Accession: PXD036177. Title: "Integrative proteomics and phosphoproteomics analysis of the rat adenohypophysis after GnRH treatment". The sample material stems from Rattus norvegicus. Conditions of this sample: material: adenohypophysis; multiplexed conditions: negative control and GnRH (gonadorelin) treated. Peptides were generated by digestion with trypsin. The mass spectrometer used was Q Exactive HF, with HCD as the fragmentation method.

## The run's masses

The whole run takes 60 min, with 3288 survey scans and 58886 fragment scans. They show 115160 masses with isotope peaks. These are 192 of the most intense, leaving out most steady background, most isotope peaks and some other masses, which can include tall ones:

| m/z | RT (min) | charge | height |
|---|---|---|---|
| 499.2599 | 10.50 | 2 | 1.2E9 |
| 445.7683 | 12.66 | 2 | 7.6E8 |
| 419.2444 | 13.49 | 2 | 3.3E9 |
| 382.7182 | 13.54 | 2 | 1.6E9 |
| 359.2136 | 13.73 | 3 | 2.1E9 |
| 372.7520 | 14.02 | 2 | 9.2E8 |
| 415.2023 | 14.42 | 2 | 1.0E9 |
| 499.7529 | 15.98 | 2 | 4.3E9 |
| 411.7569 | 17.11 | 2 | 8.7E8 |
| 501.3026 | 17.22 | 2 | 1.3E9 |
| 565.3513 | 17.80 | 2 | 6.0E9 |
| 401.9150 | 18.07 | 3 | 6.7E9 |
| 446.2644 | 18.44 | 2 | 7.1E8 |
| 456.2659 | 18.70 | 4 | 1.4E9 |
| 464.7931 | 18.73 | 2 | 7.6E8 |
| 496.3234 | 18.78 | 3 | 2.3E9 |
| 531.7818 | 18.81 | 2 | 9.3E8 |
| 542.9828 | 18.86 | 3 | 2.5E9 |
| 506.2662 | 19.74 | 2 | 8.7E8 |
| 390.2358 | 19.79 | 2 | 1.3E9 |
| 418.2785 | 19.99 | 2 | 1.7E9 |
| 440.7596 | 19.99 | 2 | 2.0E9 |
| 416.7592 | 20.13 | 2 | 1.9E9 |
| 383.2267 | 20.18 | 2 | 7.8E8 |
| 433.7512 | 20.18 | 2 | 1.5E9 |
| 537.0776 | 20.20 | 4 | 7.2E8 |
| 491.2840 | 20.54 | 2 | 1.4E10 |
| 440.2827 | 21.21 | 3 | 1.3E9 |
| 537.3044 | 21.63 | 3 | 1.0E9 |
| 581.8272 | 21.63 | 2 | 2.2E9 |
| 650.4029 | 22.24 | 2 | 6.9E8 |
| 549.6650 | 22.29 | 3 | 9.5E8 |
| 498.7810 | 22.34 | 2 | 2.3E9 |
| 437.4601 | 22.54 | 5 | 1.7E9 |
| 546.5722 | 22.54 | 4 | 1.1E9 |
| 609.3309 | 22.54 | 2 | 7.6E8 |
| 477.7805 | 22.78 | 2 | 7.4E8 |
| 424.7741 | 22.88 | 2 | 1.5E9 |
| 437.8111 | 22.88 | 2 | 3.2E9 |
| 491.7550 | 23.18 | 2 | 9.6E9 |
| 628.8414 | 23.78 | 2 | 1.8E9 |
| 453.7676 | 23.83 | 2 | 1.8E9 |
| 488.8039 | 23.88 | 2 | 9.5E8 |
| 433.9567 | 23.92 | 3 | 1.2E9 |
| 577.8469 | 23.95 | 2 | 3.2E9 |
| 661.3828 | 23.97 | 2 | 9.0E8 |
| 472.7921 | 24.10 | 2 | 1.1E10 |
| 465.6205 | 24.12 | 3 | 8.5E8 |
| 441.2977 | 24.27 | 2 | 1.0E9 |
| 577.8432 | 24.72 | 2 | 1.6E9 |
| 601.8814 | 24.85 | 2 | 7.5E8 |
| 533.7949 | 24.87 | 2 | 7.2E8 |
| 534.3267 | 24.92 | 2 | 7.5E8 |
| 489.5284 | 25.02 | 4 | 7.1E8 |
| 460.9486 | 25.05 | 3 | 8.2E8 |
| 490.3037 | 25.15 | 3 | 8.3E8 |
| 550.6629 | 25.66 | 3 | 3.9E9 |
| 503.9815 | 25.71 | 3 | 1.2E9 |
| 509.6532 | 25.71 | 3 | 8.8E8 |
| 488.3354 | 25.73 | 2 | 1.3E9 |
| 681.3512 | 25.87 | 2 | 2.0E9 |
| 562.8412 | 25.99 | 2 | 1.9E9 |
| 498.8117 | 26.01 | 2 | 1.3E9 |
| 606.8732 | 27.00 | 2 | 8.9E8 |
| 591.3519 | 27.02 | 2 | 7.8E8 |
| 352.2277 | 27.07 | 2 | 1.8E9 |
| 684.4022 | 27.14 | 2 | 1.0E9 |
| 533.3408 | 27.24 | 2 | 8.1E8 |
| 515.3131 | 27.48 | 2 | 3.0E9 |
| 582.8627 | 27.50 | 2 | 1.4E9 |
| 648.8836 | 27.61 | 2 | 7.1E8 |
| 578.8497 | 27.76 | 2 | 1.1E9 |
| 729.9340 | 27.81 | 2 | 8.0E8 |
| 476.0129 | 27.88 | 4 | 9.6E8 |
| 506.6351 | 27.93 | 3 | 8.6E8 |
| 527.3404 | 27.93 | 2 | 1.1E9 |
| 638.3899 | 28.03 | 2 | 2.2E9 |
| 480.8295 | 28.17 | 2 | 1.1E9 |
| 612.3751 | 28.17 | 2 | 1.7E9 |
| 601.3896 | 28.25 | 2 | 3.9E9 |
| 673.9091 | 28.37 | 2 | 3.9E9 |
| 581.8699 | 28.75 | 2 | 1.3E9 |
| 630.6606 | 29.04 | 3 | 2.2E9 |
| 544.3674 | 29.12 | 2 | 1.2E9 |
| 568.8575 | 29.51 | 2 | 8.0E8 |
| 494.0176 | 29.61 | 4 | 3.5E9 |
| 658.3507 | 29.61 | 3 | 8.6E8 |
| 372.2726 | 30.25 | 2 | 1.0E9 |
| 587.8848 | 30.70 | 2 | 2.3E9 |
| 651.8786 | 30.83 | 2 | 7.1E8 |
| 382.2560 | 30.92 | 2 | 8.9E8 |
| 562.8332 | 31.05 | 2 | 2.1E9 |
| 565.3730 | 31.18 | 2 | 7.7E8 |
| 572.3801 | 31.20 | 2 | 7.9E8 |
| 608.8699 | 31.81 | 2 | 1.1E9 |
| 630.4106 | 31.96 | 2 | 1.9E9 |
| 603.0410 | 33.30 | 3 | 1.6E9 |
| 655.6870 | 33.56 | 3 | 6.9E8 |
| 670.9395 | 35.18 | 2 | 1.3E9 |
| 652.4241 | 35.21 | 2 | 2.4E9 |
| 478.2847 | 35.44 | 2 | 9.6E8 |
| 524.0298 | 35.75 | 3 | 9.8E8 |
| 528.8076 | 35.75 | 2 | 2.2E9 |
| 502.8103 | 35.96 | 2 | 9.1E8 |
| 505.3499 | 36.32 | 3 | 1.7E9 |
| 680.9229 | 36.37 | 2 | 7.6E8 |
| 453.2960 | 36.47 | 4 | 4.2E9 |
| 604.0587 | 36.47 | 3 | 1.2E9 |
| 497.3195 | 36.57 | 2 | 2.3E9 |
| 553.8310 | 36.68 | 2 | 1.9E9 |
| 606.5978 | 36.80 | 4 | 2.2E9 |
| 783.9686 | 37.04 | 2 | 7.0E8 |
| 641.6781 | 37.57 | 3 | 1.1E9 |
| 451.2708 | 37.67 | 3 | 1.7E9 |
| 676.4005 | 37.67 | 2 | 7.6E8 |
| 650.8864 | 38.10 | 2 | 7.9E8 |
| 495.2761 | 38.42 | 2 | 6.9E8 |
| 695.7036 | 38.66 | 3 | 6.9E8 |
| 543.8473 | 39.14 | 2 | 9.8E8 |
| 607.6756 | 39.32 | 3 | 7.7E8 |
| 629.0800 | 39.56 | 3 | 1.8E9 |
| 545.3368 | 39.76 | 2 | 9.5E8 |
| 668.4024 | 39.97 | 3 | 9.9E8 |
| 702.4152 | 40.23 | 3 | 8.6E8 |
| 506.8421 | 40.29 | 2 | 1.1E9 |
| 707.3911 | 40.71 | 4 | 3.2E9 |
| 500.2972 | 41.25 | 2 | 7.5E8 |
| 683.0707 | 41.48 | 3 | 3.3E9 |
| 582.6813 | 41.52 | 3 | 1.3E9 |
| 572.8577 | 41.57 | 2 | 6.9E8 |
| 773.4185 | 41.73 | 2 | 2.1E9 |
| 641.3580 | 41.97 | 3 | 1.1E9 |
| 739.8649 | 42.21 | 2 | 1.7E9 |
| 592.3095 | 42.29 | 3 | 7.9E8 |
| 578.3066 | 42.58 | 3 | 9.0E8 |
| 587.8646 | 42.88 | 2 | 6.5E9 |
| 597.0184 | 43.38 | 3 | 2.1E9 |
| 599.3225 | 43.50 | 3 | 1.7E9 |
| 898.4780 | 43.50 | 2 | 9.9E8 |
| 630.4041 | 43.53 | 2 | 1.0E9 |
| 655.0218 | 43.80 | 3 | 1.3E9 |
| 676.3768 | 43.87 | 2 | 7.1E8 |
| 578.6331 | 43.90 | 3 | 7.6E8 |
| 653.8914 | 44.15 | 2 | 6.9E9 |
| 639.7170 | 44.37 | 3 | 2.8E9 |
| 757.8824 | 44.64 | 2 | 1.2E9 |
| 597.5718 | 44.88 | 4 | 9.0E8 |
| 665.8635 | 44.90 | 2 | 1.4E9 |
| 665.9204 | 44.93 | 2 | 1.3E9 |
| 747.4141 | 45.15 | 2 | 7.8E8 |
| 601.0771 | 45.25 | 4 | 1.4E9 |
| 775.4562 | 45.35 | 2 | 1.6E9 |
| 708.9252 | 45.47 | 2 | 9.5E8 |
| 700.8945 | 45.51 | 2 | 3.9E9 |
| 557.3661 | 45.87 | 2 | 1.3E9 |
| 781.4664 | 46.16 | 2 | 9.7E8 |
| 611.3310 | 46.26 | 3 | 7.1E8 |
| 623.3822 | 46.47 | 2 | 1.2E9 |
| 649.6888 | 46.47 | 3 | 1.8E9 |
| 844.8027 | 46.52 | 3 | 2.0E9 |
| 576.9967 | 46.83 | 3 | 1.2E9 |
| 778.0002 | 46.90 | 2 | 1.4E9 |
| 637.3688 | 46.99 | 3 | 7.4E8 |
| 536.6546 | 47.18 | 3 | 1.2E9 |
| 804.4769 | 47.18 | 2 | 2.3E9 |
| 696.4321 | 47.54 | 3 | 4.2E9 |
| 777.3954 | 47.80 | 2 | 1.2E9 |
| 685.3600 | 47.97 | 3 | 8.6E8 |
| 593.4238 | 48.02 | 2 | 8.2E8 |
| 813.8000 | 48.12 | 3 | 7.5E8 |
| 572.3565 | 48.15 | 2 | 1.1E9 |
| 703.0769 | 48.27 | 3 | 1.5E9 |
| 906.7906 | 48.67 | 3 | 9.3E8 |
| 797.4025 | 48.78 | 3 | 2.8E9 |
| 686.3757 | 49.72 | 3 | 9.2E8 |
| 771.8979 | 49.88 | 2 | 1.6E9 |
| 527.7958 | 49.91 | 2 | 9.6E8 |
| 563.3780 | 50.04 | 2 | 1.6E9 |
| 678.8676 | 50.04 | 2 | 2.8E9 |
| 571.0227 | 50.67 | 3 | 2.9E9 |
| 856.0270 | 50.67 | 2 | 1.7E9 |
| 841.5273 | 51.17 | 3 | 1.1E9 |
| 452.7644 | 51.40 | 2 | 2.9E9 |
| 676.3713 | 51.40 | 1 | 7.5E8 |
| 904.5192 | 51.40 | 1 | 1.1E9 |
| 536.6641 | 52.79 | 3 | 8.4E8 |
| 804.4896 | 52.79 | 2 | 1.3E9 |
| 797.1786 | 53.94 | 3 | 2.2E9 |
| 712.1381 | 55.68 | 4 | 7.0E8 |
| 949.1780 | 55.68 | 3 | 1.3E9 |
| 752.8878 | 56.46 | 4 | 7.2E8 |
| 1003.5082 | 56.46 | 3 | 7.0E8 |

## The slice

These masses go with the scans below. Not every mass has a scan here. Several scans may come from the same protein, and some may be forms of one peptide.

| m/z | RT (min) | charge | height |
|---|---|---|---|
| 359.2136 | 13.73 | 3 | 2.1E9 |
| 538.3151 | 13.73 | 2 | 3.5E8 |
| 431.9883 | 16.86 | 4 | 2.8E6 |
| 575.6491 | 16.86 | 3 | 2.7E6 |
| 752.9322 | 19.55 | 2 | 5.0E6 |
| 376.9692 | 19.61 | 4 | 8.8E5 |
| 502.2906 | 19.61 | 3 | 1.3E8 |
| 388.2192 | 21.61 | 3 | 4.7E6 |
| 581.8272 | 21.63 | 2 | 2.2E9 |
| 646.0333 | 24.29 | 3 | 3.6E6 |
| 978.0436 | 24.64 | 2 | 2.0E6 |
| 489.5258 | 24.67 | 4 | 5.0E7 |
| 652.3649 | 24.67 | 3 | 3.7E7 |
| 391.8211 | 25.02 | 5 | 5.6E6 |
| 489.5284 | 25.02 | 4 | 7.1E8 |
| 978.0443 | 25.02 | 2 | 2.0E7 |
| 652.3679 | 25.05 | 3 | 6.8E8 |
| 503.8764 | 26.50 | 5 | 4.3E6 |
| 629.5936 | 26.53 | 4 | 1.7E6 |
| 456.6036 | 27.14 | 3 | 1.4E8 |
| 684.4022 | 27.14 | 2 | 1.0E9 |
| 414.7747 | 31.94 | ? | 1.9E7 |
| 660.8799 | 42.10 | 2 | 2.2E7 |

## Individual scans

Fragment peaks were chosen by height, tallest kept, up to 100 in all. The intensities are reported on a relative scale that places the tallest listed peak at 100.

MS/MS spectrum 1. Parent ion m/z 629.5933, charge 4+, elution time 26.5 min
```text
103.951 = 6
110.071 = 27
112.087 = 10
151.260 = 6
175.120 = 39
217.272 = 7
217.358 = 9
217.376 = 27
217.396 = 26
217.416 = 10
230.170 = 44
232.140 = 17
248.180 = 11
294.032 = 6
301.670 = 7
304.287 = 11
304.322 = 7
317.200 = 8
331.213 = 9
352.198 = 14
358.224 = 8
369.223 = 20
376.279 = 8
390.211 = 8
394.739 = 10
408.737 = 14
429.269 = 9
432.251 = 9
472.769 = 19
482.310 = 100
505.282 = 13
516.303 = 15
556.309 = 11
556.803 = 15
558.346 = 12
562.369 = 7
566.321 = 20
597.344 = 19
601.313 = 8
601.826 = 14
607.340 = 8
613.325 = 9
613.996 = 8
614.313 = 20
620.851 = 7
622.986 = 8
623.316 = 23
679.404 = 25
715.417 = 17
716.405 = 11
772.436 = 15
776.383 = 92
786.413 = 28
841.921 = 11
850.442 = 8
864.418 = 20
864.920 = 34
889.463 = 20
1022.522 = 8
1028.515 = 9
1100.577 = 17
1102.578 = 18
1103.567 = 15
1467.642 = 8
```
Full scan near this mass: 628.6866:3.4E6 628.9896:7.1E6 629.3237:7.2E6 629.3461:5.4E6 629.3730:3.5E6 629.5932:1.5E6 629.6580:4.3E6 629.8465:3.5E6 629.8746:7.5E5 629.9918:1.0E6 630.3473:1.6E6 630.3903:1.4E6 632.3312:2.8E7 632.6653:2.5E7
Possible identities:
1. [+229.1629]-AQHLHQLAADTYK[+229.1629]EFER - 0.98
Peaks accounted for: imm. H = 110.071, imm. R-NH3 = 112.087, y1 = 175.120, whole tag = 230.170, b5²⁺ = 408.737, b2 = 429.269, b6²⁺ = 472.769, b8-NH3²⁺ = 556.309, b3 = 566.321, y7²⁺ = 601.313, b4 = 679.404, y11²⁺ = 786.413, y12-NH3²⁺ = 841.921, y12²⁺ = 850.442, y6 = 1100.577

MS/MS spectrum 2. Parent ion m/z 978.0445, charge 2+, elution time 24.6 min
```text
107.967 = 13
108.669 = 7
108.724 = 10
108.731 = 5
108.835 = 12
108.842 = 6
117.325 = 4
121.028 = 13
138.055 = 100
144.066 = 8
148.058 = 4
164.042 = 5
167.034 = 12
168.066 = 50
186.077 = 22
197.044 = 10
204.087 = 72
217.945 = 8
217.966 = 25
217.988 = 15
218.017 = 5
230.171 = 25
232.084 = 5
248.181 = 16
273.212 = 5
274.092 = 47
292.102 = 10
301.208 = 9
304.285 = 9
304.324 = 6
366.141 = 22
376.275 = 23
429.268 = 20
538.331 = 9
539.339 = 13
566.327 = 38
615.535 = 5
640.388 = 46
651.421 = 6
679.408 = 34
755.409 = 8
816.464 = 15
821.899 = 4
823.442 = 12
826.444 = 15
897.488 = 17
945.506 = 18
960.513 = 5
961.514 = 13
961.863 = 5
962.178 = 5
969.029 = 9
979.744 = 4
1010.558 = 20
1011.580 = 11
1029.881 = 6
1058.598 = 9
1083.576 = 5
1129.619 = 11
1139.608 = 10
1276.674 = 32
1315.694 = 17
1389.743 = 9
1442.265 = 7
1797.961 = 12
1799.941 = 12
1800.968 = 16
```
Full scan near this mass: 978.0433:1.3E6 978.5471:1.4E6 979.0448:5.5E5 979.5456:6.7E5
Against scan 1, this peptide measures about 560.27 Da lighter. Shared peaks include scan 1's b2, b3 and b4.
Possible identities:
1. [+229.1629]-AQHLHQ[+0.9840]LAADTYK[+229.1629] - 0.99
Peaks accounted for: whole tag = 230.171, a1 = 273.212, b1 = 301.208, y1 = 376.275, b2 = 429.268, a3 = 538.331, y2 = 539.339, b3 = 566.327, y3 = 640.388, b4 = 679.408, y4 = 755.409, b5 = 816.464, y5 = 826.444, y6 = 897.488, b6 = 945.506, precursor-H2O²⁺ = 969.029, y7 = 1010.558, b7 = 1058.598, b8 = 1129.619, y8 = 1139.608, y9 = 1276.674, b10 = 1315.694, y10 = 1389.743

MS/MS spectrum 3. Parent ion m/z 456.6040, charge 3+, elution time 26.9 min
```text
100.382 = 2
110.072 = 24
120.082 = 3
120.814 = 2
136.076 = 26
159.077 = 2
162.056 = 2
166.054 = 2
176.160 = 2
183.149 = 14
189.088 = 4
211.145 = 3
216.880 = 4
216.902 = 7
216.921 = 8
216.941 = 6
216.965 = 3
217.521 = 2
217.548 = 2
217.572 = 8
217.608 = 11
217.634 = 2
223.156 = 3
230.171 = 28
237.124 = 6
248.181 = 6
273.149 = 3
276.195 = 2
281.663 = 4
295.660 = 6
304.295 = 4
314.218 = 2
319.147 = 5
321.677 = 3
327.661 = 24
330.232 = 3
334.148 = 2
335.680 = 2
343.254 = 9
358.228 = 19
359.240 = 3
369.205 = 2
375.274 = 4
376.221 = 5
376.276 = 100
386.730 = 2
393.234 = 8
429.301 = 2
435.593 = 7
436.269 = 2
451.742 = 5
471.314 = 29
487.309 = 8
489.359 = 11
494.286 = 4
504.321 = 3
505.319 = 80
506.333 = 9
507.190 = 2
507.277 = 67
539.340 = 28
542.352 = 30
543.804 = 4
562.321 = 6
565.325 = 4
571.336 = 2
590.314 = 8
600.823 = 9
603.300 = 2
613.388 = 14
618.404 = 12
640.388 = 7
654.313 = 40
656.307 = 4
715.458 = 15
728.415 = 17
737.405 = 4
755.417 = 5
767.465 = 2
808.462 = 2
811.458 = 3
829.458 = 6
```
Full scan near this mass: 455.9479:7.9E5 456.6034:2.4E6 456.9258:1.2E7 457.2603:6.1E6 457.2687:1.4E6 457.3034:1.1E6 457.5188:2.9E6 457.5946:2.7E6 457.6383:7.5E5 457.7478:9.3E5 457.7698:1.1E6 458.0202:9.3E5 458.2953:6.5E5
Against scan 2, the neutral mass is about 587.28 Da lighter. Shared peaks include that scan's y1, y2, y3 and y4. Shifted by that mass: that scan's b6 to 358.228 (b1 here), b7 to 471.314 (b2 here), b10 to 728.415 (b5 here).
Possible identities:
1. [+229.1629]-QLAADTYK[+229.1629] - 0.99
Peaks accounted for: imm. Y = 136.076, whole tag = 230.171, a1 = 330.232, b1 = 358.228, y4-H2O²⁺ = 369.205, y1 = 376.276, b2 = 471.314, y2 = 539.340, b3 = 542.352, b4 = 613.388, y3 = 640.388, b5 = 728.415, y4-H2O = 737.405, y4 = 755.417, b6-H2O = 811.458, b6 = 829.458

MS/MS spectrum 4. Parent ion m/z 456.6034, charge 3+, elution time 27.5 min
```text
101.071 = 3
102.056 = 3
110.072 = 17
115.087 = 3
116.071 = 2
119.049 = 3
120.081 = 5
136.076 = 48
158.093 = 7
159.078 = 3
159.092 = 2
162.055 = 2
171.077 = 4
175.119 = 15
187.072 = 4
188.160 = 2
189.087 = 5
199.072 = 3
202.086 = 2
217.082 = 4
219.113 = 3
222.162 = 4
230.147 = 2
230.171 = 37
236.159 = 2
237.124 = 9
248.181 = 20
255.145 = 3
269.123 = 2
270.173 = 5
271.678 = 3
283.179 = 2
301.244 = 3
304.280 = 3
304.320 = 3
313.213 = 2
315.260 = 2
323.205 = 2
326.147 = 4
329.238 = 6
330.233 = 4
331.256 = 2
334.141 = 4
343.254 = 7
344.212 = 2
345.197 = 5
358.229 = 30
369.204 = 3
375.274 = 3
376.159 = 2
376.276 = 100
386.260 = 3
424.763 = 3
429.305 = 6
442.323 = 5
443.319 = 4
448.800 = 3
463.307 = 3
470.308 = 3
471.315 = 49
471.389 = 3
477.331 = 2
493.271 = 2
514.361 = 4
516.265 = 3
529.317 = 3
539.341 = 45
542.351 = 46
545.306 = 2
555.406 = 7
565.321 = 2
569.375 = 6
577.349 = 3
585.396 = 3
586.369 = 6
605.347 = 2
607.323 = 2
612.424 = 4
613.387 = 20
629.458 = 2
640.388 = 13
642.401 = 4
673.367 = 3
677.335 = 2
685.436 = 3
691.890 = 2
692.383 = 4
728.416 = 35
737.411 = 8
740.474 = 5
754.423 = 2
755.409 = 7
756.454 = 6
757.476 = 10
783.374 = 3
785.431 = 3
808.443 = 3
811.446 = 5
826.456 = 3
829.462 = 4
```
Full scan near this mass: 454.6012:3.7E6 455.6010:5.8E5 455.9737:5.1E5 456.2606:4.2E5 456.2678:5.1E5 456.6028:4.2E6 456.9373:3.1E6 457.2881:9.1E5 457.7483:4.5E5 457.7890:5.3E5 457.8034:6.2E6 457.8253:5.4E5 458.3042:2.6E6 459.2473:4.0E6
Same precursor as scan 3. Recurring here: that scan's b3, b4, b5, b6, y1, y2, y3 and y4.
Possible identities:
1. [+229.1629]-QLAADTYK[+229.1629] - 0.99
Peaks accounted for: imm. Q = 101.071, imm. Y = 136.076, internal-AD-CO = 159.078, internal-AD = 187.072, internal-DT-CO = 189.087, internal-DT-H2O = 199.072, internal-DT = 217.082, whole tag = 230.171, y2²⁺ = 270.173, a1 = 330.233, b1 = 358.229, y4-H2O²⁺ = 369.204, y1 = 376.276, a2 = 443.319, b2 = 471.315, a3 = 514.361, y2 = 539.341, b3 = 542.351, a4 = 585.396, b4 = 613.387, y3 = 640.388, b5 = 728.416, y4-H2O = 737.411, y4 = 755.409, y5-H2O = 808.443, b6-H2O = 811.446, y5 = 826.456, b6 = 829.462

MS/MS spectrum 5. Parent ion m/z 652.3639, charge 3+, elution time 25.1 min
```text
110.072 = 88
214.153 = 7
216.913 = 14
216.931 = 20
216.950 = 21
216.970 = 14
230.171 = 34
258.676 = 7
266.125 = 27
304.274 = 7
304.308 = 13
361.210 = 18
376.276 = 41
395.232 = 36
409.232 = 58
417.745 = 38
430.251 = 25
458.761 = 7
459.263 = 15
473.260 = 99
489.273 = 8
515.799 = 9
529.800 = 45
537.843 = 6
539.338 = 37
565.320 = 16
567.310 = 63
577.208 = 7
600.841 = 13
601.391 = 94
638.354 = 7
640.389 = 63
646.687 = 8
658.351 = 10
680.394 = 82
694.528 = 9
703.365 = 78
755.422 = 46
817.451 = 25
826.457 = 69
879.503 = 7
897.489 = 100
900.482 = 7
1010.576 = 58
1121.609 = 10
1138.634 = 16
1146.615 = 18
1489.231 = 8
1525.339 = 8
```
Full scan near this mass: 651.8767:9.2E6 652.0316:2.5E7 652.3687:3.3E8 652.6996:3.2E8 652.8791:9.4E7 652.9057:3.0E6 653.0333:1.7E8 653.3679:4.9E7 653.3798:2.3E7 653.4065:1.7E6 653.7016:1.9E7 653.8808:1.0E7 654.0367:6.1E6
Same neutral mass as scan 2, in a different charge state. A modification may sit on another residue here, which would move the fragments between the two sites. Shared peaks include scan 2's y1, y2, y3, y4, y5, y6 and y7.
Possible identities:
1. [+229.1629]-AQ[+0.9840]HLHQLAADTYK[+229.1629] - 0.98
Peaks accounted for: imm. H = 110.072, whole tag = 230.171, internal-HQ = 266.125, y1 = 376.276, b5²⁺ = 409.232, b2 = 430.251, b6²⁺ = 473.260, b7²⁺ = 529.800, y2 = 539.338, b8²⁺ = 565.320, b3 = 567.310, b9²⁺ = 600.841, y9²⁺ = 638.354, y3 = 640.389, precursor-NH3³⁺ = 646.687, b10²⁺ = 658.351, b4 = 680.394, y4 = 755.422, b5 = 817.451, y5 = 826.457, y6 = 897.489, y7 = 1010.576, y8-NH3 = 1121.609, y8 = 1138.634

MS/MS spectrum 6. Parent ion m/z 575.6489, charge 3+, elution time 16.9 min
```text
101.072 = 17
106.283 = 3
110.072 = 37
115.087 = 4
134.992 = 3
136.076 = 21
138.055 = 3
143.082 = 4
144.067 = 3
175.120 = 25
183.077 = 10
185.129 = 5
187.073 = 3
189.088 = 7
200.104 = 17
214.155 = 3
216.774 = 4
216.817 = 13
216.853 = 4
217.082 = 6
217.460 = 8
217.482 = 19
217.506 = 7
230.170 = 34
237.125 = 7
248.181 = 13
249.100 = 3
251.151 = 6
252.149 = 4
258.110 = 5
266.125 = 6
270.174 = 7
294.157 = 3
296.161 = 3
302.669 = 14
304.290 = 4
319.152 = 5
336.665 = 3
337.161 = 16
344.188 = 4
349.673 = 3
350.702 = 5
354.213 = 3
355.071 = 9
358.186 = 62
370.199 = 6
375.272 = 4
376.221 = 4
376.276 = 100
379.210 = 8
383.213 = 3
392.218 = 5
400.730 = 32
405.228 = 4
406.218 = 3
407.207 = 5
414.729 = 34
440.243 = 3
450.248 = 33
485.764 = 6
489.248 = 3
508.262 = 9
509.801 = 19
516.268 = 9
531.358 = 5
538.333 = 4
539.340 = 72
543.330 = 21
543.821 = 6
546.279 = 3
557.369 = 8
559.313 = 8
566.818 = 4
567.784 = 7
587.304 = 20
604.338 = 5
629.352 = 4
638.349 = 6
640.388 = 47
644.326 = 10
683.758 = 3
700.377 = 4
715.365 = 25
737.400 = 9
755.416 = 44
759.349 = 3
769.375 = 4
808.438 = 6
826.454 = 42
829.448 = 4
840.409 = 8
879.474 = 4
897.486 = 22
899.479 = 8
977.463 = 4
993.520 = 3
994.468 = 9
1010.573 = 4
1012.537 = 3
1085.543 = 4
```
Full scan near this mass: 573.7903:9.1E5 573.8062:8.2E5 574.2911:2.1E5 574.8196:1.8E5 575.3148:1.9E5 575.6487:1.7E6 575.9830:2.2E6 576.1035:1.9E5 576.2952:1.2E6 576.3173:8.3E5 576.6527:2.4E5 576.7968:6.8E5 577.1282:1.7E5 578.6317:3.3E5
Against scan 5, this peptide measures about 230.14 Da lighter. The peaks in common include scan 5's y1, y2, y3, y4, y5, y6, y7 and y9²⁺. Moved by the same mass, divided by the ion's charge: scan 5's b2 to 200.104, b3 to 337.161, b4 to 450.248, b5 to 587.304, b5²⁺ to 294.157.
Possible identities:
1. AQHLHQLAADTYK[+229.1629] - 0.99
Peaks accounted for: imm. Q = 101.072, imm. H = 110.072, internal-AA-CO = 115.087, imm. Y = 136.076, internal-AA = 143.082, b2-NH3 = 183.077, internal-LA = 185.129, internal-AD = 187.073, internal-DT-CO = 189.088, b2 = 200.104, internal-DT = 217.082, whole tag = 230.170, internal-HL = 251.151, internal-AAD = 258.110, internal-QH = 266.125, y2²⁺ = 270.174, b5²⁺ = 294.157, b3-H2O = 319.152, b3 = 337.161, b6-NH3²⁺ = 349.673, b6²⁺ = 358.186, y1 = 376.276, internal-QHL = 379.210, b7-NH3²⁺ = 406.218, b7²⁺ = 414.729, y6-H2O²⁺ = 440.243, b4 = 450.248, b9²⁺ = 485.764, internal-QHLH = 516.268, y2 = 539.340, a5 = 559.313, b5 = 587.304, y9²⁺ = 638.349, y3 = 640.388, b6 = 715.365, y4-H2O = 737.400, y4 = 755.416, y5-H2O = 808.438, y5 = 826.454, y6-H2O = 879.474, y6 = 897.486, b8 = 899.479, y7 = 1010.573, b10 = 1085.543

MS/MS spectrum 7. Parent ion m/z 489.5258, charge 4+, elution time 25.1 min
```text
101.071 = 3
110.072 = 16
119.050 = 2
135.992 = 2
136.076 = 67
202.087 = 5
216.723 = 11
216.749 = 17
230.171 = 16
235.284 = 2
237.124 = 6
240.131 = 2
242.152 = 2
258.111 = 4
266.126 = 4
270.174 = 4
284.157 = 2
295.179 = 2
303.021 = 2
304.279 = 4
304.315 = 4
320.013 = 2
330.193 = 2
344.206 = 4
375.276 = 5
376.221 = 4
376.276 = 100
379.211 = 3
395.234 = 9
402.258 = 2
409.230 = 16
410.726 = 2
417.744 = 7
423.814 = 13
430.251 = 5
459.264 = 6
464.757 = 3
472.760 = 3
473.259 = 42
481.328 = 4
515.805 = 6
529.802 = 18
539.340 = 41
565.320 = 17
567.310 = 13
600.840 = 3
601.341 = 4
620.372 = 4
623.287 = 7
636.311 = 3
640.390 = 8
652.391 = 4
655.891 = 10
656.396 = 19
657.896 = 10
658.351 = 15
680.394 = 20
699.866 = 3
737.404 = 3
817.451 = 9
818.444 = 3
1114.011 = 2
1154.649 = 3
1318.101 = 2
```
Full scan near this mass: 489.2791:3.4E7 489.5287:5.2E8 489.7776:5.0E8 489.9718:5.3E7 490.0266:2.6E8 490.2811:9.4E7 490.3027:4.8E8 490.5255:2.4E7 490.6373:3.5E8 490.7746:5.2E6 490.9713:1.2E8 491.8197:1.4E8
Same neutral mass as scan 2, in a different charge state and at about the same time. A modification may sit on another residue here, which would move the fragments between the two sites. Shared peaks include that scan's y1, y2 and y3.
Possible identities:
1. [+229.1629]-AQ[+0.9840]HLHQLAADTYK[+229.1629] - 0.98
Peaks accounted for: imm. Q = 101.071, imm. H = 110.072, imm. Y = 136.076, whole tag = 230.171, internal-QL = 242.152, internal-AAD = 258.111, internal-HQ = 266.126, y2²⁺ = 270.174, b3²⁺ = 284.157, y1 = 376.276, internal-LHQ = 379.211, a2 = 402.258, b5²⁺ = 409.230, b2 = 430.251, b6²⁺ = 473.259, b7²⁺ = 529.802, y2 = 539.340, b8²⁺ = 565.320, b3 = 567.310, b9²⁺ = 600.840, b9²⁺ 13C = 601.341, y3 = 640.390, b10²⁺ = 658.351, b4 = 680.394, b11-H2O²⁺ = 699.866, y4-H2O = 737.404, b5 = 817.451

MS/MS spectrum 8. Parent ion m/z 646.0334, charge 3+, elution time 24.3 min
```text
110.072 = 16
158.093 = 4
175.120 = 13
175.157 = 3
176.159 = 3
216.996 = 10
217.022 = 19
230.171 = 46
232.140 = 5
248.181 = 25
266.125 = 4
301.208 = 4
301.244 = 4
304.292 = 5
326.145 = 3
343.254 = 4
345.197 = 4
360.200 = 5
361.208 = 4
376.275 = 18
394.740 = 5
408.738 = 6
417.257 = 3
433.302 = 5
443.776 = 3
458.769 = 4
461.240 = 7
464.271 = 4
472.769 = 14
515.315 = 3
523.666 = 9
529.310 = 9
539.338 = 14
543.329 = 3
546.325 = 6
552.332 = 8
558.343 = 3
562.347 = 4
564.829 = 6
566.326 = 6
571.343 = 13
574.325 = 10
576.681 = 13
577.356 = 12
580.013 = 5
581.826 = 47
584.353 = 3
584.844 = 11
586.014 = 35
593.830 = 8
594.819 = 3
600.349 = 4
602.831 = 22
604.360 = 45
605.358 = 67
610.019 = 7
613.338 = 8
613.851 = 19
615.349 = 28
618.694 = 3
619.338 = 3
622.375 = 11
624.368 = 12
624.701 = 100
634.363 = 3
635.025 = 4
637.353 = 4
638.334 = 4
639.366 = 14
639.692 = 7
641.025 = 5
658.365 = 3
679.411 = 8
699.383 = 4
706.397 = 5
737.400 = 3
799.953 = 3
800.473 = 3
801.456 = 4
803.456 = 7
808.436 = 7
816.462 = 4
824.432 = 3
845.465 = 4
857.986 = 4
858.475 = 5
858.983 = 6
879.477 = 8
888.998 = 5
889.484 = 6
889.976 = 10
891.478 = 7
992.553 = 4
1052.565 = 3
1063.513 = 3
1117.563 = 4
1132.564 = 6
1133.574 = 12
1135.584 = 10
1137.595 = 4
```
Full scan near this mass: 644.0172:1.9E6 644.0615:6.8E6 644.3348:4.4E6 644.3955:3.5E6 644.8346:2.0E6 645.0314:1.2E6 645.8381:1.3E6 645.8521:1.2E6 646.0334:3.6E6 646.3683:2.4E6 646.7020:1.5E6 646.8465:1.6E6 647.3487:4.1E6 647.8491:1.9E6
Against scan 2, this peptide measures about 19.00 Da lighter. Shared peaks include that scan's b1, b3, b4, b5, y1 and y2.
Possible identities:
1. [+229.1629]-AQHLHQLAADT[-18.0106]YK[+229.1629] - 0.85
2. something unlisted - 0.15
Peaks accounted for: imm. H = 110.072, whole tag = 230.171, b1 = 301.208, y4-H2O²⁺ = 360.200, y1 = 376.275, b5²⁺ = 408.738, b6²⁺ = 472.769, b7²⁺ = 529.310, y2 = 539.338, b8²⁺ = 564.829, b3 = 566.326, b9²⁺ = 600.349, y3-H2O = 604.360, y3-NH3 = 605.358, y3 = 622.375, b4 = 679.411, b11²⁺ = 699.383, y4 = 737.400, y5 = 808.436, b5 = 816.462, y6 = 879.477, y7 = 992.553

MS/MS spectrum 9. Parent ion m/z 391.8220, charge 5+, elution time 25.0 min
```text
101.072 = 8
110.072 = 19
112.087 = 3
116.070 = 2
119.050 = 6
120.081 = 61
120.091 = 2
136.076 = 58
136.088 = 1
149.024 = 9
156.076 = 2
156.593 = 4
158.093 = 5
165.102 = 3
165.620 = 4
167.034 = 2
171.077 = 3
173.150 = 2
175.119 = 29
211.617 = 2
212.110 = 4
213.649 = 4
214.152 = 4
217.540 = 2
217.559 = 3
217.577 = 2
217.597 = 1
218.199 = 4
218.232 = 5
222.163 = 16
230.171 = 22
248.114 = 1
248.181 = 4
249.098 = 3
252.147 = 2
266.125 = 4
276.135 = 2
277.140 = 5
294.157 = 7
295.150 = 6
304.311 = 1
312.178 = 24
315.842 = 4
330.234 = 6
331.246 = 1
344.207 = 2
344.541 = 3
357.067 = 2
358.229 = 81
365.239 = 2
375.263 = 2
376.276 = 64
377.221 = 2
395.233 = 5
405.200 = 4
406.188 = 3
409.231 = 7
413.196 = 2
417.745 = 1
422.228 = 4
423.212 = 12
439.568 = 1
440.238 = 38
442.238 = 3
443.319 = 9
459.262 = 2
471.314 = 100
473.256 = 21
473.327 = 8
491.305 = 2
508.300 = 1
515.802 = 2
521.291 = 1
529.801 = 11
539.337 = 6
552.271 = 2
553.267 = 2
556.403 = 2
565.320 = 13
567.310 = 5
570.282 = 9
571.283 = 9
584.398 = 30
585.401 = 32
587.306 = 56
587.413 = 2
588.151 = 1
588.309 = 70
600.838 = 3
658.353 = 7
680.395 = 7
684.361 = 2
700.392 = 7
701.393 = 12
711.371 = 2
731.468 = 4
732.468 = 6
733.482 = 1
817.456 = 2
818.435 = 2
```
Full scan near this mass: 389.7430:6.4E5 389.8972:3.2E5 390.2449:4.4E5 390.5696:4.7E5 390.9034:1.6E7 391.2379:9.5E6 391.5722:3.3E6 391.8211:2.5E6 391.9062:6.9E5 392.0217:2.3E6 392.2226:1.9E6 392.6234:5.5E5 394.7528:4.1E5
Same neutral mass as scan 7, in a different charge state and at about the same time. Shared peaks include that scan's b5²⁺, b6²⁺, b7²⁺, b8²⁺, b9²⁺, b10²⁺, y1 and y2.
Possible identities:
1. [+229.1629]-AQ[+0.9840]HLHQLAADTYK[+229.1629] - 0.95
Peaks accounted for: imm. Q = 101.072, imm. H = 110.072, imm. Y = 136.076, whole tag = 230.171, b6³⁺ = 315.842, y1 = 376.276, b5²⁺ = 409.231, b6²⁺ = 473.256, b7-NH3²⁺ = 521.291, b7²⁺ = 529.801, y2 = 539.337, b8²⁺ = 565.320, b3 = 567.310, b9²⁺ = 600.838, b10²⁺ = 658.353, b4 = 680.395, b5 = 817.456

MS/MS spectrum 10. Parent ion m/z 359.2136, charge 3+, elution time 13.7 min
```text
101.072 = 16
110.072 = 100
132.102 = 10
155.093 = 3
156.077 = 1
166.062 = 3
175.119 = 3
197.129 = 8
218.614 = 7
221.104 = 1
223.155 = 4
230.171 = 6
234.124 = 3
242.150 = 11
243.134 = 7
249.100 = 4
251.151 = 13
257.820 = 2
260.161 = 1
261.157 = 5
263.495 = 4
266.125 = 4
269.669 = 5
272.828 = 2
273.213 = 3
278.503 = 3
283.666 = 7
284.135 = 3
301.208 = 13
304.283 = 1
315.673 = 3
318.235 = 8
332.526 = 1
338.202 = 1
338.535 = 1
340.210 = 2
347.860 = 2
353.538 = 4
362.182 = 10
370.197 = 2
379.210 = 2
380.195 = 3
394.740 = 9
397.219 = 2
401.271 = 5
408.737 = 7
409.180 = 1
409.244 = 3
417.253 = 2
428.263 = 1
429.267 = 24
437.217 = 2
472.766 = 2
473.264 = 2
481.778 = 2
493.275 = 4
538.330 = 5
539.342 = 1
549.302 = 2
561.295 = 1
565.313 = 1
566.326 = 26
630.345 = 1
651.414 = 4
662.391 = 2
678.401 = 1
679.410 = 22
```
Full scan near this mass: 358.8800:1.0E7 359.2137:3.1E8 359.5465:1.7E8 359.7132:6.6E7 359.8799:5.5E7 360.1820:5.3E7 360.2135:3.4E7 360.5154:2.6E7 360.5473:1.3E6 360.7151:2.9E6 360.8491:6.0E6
Relative to scan 1, the neutral mass is about 1439.73 Da lighter. Recurring here: that scan's b2, b3, b4, b5²⁺ and b6²⁺.
Possible identities:
1. [+229.1629]-AQHLHQL - 0.99
Peaks accounted for: imm. Q = 101.072, imm. H = 110.072, y1 = 132.102, internal-HL-CO = 223.155, whole tag = 230.171, y2-H2O = 242.150, y2-NH3 = 243.134, internal-HL = 251.151, y2 = 260.161, internal-QH = 266.125, a1 = 273.213, b3²⁺ = 283.666, b1 = 301.208, y5-NH3²⁺ = 315.673, b4²⁺ = 340.210, precursor-NH3³⁺ = 353.538, y3-H2O = 379.210, y3-NH3 = 380.195, y3 = 397.219, a2 = 401.271, b5²⁺ = 408.737, b2 = 429.267, b6²⁺ = 472.766, y4-NH3 = 493.275, a3 = 538.330, b3-NH3 = 549.302, b3 = 566.326, a4 = 651.414, b4 = 679.410

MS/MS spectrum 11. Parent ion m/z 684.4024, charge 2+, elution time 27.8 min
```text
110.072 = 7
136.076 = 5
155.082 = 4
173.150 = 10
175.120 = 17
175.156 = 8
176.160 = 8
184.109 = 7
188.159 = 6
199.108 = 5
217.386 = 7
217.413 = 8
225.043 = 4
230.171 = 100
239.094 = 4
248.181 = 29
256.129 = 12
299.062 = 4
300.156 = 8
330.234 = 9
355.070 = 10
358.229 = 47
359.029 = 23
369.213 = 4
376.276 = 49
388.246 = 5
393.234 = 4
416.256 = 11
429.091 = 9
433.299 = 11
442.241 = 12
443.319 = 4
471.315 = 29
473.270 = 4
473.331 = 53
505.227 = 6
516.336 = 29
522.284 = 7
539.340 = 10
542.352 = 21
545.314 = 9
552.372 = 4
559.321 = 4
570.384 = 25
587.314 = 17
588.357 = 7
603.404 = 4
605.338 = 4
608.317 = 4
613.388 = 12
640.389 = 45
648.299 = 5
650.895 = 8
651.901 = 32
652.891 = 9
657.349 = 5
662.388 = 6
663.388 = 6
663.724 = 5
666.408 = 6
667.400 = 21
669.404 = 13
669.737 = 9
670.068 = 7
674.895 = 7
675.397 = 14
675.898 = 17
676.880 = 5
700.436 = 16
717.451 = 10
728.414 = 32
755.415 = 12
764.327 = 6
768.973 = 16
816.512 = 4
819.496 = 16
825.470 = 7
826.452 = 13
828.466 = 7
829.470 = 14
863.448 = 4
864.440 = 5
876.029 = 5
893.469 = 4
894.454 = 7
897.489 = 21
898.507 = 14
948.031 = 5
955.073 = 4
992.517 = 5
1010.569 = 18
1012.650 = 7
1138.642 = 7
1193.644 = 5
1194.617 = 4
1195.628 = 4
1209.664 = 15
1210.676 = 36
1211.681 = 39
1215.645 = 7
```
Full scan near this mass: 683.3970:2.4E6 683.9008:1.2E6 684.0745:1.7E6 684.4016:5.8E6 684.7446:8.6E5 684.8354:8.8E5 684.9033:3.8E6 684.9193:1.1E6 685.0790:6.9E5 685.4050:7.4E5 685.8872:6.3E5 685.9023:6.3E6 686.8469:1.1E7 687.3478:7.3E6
The same neutral mass as scan 3, in a different charge state. The peaks in common include scan 3's b3, b4, b5, b6, y1, y2, y3 and y4.
Possible identities:
1. [+229.1629]-QLAADTYK[+229.1629] - 0.99
Peaks accounted for: imm. Y = 136.076, whole tag = 230.171, a1 = 330.234, b1 = 358.229, y1 = 376.276, a2 = 443.319, b2 = 471.315, y2 = 539.340, b3 = 542.352, b4 = 613.388, y3 = 640.389, precursor-H2O²⁺ = 675.397, precursor-H2O²⁺ 13C = 675.898, b5 = 728.414, y4 = 755.415, y5 = 826.452, b6 = 829.470, y6 = 897.489, b7 = 992.517, y7 = 1010.569

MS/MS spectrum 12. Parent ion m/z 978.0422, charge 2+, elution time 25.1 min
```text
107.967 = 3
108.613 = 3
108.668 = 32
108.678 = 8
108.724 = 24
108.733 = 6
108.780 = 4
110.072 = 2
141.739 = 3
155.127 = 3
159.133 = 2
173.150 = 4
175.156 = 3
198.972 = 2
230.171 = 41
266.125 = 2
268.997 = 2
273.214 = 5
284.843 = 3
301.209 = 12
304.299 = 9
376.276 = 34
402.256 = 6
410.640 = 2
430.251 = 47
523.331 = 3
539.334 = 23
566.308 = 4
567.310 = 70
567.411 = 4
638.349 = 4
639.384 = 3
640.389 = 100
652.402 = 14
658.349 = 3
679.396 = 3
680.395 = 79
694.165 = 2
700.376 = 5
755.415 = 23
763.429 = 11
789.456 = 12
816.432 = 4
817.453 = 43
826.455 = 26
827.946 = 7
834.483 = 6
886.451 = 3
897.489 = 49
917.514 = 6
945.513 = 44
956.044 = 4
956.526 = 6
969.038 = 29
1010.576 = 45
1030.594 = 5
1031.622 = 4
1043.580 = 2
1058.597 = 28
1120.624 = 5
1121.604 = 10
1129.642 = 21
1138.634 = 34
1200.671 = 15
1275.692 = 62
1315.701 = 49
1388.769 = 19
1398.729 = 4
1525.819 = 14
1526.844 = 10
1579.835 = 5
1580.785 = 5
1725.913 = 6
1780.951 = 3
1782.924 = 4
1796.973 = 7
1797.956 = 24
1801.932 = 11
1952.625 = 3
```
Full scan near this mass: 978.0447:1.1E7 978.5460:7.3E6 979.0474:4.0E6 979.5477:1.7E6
Same neutral mass as scan 5, at another charge and at about the same time. Recurring here: that scan's y2, y3, y4, y5, y6, y7, y8 and y9²⁺.
Possible identities:
1. [+229.1629]-AQ[+0.9840]HLHQLAADTYK[+229.1629] - 0.99
Peaks accounted for: imm. H = 110.072, whole tag = 230.171, internal-HQ = 266.125, a1 = 273.214, b1 = 301.209, y1 = 376.276, a2 = 402.256, b2 = 430.251, y2 = 539.334, b3 = 567.310, y9²⁺ = 638.349, y3 = 640.389, a4 = 652.402, b10²⁺ = 658.349, b4 = 680.395, y4 = 755.415, y11²⁺ = 763.429, a5 = 789.456, b5 = 817.453, y5 = 826.455, y12²⁺ = 827.946, y6 = 897.489, a6 = 917.514, b6 = 945.513, precursor-H2O²⁺ = 969.038, y7 = 1010.576, b7 = 1058.597, y8-H2O = 1120.624, y8-NH3 = 1121.604, b8 = 1129.642, y8 = 1138.634, b9 = 1200.671, y9 = 1275.692, b10 = 1315.701, y10 = 1388.769, b11-H2O = 1398.729

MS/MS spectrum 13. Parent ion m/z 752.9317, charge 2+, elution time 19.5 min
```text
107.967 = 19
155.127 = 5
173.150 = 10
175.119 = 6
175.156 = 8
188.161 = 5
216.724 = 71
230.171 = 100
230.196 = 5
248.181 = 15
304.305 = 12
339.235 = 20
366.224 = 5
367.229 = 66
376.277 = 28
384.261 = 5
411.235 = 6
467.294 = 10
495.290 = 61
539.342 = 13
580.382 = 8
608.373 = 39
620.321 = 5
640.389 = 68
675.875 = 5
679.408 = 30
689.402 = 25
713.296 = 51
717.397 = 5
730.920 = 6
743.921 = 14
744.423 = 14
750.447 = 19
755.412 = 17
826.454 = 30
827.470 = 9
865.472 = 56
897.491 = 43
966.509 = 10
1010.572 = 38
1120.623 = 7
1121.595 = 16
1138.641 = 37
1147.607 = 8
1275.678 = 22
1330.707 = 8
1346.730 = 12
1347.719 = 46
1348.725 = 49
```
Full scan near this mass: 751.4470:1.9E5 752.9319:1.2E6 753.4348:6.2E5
Against scan 11, this peptide measures about 137.06 Da heavier. Shared peaks include that scan's y1, y2, y3, y4, y5, y6 and y7. Moved by the same mass: that scan's b1 to 495.290 (b2 here), b2 to 608.373 (b3 here), b3 to 679.408 (b4 here), b4 to 750.447 (b5 here), b5 to 865.472 (b6 here).
Possible identities:
1. [+229.1629]-HQLAADTYK[+229.1629] - 0.99
Peaks accounted for: whole tag = 230.171, a1 = 339.235, b1 = 367.229, y1 = 376.277, a2 = 467.294, b2 = 495.290, y2 = 539.342, a3 = 580.382, b3 = 608.373, y3 = 640.389, b4 = 679.408, precursor-H2O²⁺ = 743.921, precursor-NH3²⁺ = 744.423, b5 = 750.447, y4 = 755.412, y5 = 826.454, b6 = 865.472, y6 = 897.491, y7 = 1010.572, y8-H2O = 1120.623, y8-NH3 = 1121.595, y8 = 1138.641

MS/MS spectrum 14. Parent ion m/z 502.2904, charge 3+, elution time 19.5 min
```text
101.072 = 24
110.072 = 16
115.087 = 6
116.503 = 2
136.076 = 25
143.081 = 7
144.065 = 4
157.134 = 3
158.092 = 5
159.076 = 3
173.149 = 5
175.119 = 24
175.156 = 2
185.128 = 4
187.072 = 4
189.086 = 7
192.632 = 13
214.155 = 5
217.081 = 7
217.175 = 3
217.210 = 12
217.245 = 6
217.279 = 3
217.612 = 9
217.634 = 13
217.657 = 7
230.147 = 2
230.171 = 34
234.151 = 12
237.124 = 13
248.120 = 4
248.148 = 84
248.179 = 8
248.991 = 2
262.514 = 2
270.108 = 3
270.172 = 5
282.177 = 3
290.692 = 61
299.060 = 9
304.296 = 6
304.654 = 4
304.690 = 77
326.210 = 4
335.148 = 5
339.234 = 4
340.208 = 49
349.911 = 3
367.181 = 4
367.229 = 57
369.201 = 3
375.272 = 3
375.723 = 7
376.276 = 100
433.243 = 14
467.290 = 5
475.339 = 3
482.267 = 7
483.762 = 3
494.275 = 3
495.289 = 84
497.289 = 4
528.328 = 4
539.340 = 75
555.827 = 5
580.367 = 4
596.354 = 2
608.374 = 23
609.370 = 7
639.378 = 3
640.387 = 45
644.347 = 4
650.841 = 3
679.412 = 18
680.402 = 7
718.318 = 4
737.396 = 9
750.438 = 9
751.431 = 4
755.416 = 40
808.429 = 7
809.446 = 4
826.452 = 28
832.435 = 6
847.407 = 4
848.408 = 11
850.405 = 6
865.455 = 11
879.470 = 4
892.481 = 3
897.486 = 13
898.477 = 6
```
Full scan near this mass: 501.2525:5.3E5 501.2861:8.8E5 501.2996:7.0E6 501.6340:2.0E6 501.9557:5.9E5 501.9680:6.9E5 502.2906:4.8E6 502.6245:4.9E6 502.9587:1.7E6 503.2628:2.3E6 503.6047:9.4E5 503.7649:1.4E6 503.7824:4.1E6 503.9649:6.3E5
The same neutral mass as scan 13, at another charge and at about the same time. Recurring here: that scan's b4, b5, y1, y2, y3, y4, y5 and y6.
Possible identities:
1. [+229.1629]-HQLAADTYK[+229.1629] - 0.99
Peaks accounted for: imm. Q = 101.072, imm. H = 110.072, internal-AA-CO = 115.087, imm. Y = 136.076, internal-AA = 143.081, internal-LA-CO = 157.134, internal-AD-CO = 159.076, internal-LA = 185.128, internal-AD = 187.072, internal-DT-CO = 189.086, internal-DT = 217.081, whole tag = 230.171, b2²⁺ = 248.148, y2²⁺ = 270.172, b3²⁺ = 304.690, a1 = 339.234, b4²⁺ = 340.208, b1 = 367.229, y4-H2O²⁺ = 369.201, b5²⁺ = 375.723, y1 = 376.276, b6²⁺ = 433.243, a2 = 467.290, b7²⁺ = 483.762, b2 = 495.289, y2 = 539.340, b3 = 608.374, y3 = 640.387, b4 = 679.412, y4-H2O = 737.396, b5 = 750.438, y4 = 755.416, y5-H2O = 808.429, y5 = 826.452, y6-H2O = 879.470, y6 = 897.486

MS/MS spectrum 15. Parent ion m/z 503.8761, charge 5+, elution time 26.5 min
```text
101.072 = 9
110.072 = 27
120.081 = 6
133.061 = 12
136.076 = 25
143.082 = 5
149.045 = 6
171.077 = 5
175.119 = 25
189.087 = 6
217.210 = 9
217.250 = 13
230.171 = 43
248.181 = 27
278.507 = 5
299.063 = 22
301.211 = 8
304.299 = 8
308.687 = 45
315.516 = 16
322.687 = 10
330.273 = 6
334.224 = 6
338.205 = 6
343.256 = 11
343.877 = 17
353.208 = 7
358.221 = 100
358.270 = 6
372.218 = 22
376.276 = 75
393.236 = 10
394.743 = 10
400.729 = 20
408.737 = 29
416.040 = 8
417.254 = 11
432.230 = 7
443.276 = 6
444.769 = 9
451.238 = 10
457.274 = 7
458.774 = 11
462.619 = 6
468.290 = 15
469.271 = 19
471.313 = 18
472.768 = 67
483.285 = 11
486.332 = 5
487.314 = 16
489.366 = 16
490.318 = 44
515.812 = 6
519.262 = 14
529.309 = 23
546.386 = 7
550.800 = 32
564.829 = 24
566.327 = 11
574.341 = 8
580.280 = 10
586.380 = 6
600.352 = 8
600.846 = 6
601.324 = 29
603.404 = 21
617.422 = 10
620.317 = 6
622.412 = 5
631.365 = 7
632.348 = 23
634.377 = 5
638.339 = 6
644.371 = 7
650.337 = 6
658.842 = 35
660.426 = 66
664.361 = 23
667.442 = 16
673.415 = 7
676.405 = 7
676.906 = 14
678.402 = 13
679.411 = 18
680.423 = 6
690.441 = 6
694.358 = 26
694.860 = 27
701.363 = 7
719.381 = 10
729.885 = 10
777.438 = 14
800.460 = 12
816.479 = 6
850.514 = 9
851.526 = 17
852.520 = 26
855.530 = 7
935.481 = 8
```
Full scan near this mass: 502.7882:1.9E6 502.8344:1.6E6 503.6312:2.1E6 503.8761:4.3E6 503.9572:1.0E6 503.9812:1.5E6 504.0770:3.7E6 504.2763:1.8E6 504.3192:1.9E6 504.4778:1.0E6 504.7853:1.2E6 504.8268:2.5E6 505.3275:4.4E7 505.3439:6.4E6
The same neutral mass as scan 1, at another charge and at about the same time. Recurring here: that scan's b3, b4, b5²⁺, b6²⁺, y1 and y7²⁺.
Possible identities:
1. [+229.1629]-AQHLHQLAADTYK[+229.1629]EFER - 0.99
Peaks accounted for: imm. Q = 101.072, imm. H = 110.072, imm. F = 120.081, imm. Y = 136.076, y1 = 175.119, whole tag = 230.171, b1 = 301.211, b6³⁺ = 315.516, b7³⁺ = 353.208, b5²⁺ = 408.737, y3 = 451.238, y5²⁺ = 469.271, b6²⁺ = 472.768, b7²⁺ = 529.309, y6²⁺ = 550.800, b8²⁺ = 564.829, b3 = 566.327, y4 = 580.280, b9²⁺ = 600.352, y7²⁺ = 601.324, internal-K[+229.1629]EF = 634.377, y8-NH3²⁺ = 650.337, y8²⁺ = 658.842, b4 = 679.411, y9²⁺ = 694.358, y9²⁺ 13C = 694.860, y10²⁺ = 729.885, b5 = 816.479

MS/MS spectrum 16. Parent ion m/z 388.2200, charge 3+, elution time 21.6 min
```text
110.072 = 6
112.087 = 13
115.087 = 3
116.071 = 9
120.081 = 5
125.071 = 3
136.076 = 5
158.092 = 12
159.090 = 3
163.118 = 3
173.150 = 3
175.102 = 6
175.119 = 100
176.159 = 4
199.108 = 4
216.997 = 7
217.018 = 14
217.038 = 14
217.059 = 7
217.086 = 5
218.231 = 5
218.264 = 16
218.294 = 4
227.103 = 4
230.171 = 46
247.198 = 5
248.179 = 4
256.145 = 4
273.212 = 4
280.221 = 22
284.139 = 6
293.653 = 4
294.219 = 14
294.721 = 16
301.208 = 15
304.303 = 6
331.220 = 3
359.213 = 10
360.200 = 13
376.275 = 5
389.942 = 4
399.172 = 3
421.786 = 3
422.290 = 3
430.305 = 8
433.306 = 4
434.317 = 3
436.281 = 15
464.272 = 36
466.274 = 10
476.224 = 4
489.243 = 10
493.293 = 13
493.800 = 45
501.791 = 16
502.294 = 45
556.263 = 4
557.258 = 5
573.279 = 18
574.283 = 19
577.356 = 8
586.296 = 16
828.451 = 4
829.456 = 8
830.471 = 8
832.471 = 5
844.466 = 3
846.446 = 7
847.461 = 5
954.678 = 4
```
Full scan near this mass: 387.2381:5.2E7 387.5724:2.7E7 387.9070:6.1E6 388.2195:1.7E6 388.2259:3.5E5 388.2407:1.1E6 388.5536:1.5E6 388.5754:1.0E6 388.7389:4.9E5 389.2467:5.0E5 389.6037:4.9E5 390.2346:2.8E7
Possible identities:
1. [+229.1629]-AYIPEGQR - 0.98
Peaks accounted for: imm. R-NH3 = 112.087, imm. Y = 136.076, y1-NH3 = 158.092, y1 = 175.119, whole tag = 230.171, a1 = 273.212, y5²⁺ = 293.653, b1 = 301.208, y3 = 360.200, a2 = 436.281, b2 = 464.272, y4 = 489.243, b3 = 577.356, y5 = 586.296

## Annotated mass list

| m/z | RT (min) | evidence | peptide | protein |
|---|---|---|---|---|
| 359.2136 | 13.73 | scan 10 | [+229.1629]-AQHLHQL | Gh1 |
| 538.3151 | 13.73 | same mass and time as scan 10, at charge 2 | [+229.1629]-AQHLHQL | Gh1 |
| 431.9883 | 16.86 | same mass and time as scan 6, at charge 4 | AQHLHQLAADTYK[+229.1629] | Gh1 |
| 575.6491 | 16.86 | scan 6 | AQHLHQLAADTYK[+229.1629] | Gh1 |
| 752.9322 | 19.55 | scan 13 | [+229.1629]-HQLAADTYK[+229.1629] | Gh1 |
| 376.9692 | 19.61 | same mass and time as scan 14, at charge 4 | [+229.1629]-HQLAADTYK[+229.1629] | Gh1 |
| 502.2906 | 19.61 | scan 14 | [+229.1629]-HQLAADTYK[+229.1629] | Gh1 |
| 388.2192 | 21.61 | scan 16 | [+229.1629]-AYIPEGQR | Gh1 |
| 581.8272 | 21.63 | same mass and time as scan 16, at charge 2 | [+229.1629]-AYIPEGQR | Gh1 |
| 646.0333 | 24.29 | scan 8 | [+229.1629]-AQHLHQLAADT[-18.0106]YK[+229.1629] | Gh1 |
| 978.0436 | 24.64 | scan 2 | [+229.1629]-AQHLHQ[+0.9840]LAADTYK[+229.1629] | Gh1 |
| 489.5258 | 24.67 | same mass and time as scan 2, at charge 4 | [+229.1629]-AQHLHQ[+0.9840]LAADTYK[+229.1629] | Gh1 |
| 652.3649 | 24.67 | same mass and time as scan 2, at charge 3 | [+229.1629]-AQHLHQ[+0.9840]LAADTYK[+229.1629] | Gh1 |
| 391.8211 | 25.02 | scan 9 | [+229.1629]-AQ[+0.9840]HLHQLAADTYK[+229.1629] | Gh1 |
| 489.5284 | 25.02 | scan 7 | [+229.1629]-AQ[+0.9840]HLHQLAADTYK[+229.1629] | Gh1 |
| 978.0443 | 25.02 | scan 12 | [+229.1629]-AQ[+0.9840]HLHQLAADTYK[+229.1629] | Gh1 |
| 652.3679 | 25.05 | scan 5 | [+229.1629]-AQ[+0.9840]HLHQLAADTYK[+229.1629] | Gh1 |
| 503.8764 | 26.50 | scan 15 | [+229.1629]-AQHLHQLAADTYK[+229.1629]EFER | Gh1 |
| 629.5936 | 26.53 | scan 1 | [+229.1629]-AQHLHQLAADTYK[+229.1629]EFER | Gh1 |
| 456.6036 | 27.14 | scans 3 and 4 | [+229.1629]-QLAADTYK[+229.1629] | Gh1 |
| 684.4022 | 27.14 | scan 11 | [+229.1629]-QLAADTYK[+229.1629] | Gh1 |
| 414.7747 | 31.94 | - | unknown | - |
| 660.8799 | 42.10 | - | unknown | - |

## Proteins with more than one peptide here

- Scans 1, 2, 3, 4, 5, 6, 7, 8, 9, 10, 11, 12, 13, 14, 15 and 16: 6 peptides of Somatotropin (Gh1, P01244). These scans cover residues 43-67 of its 216 residues.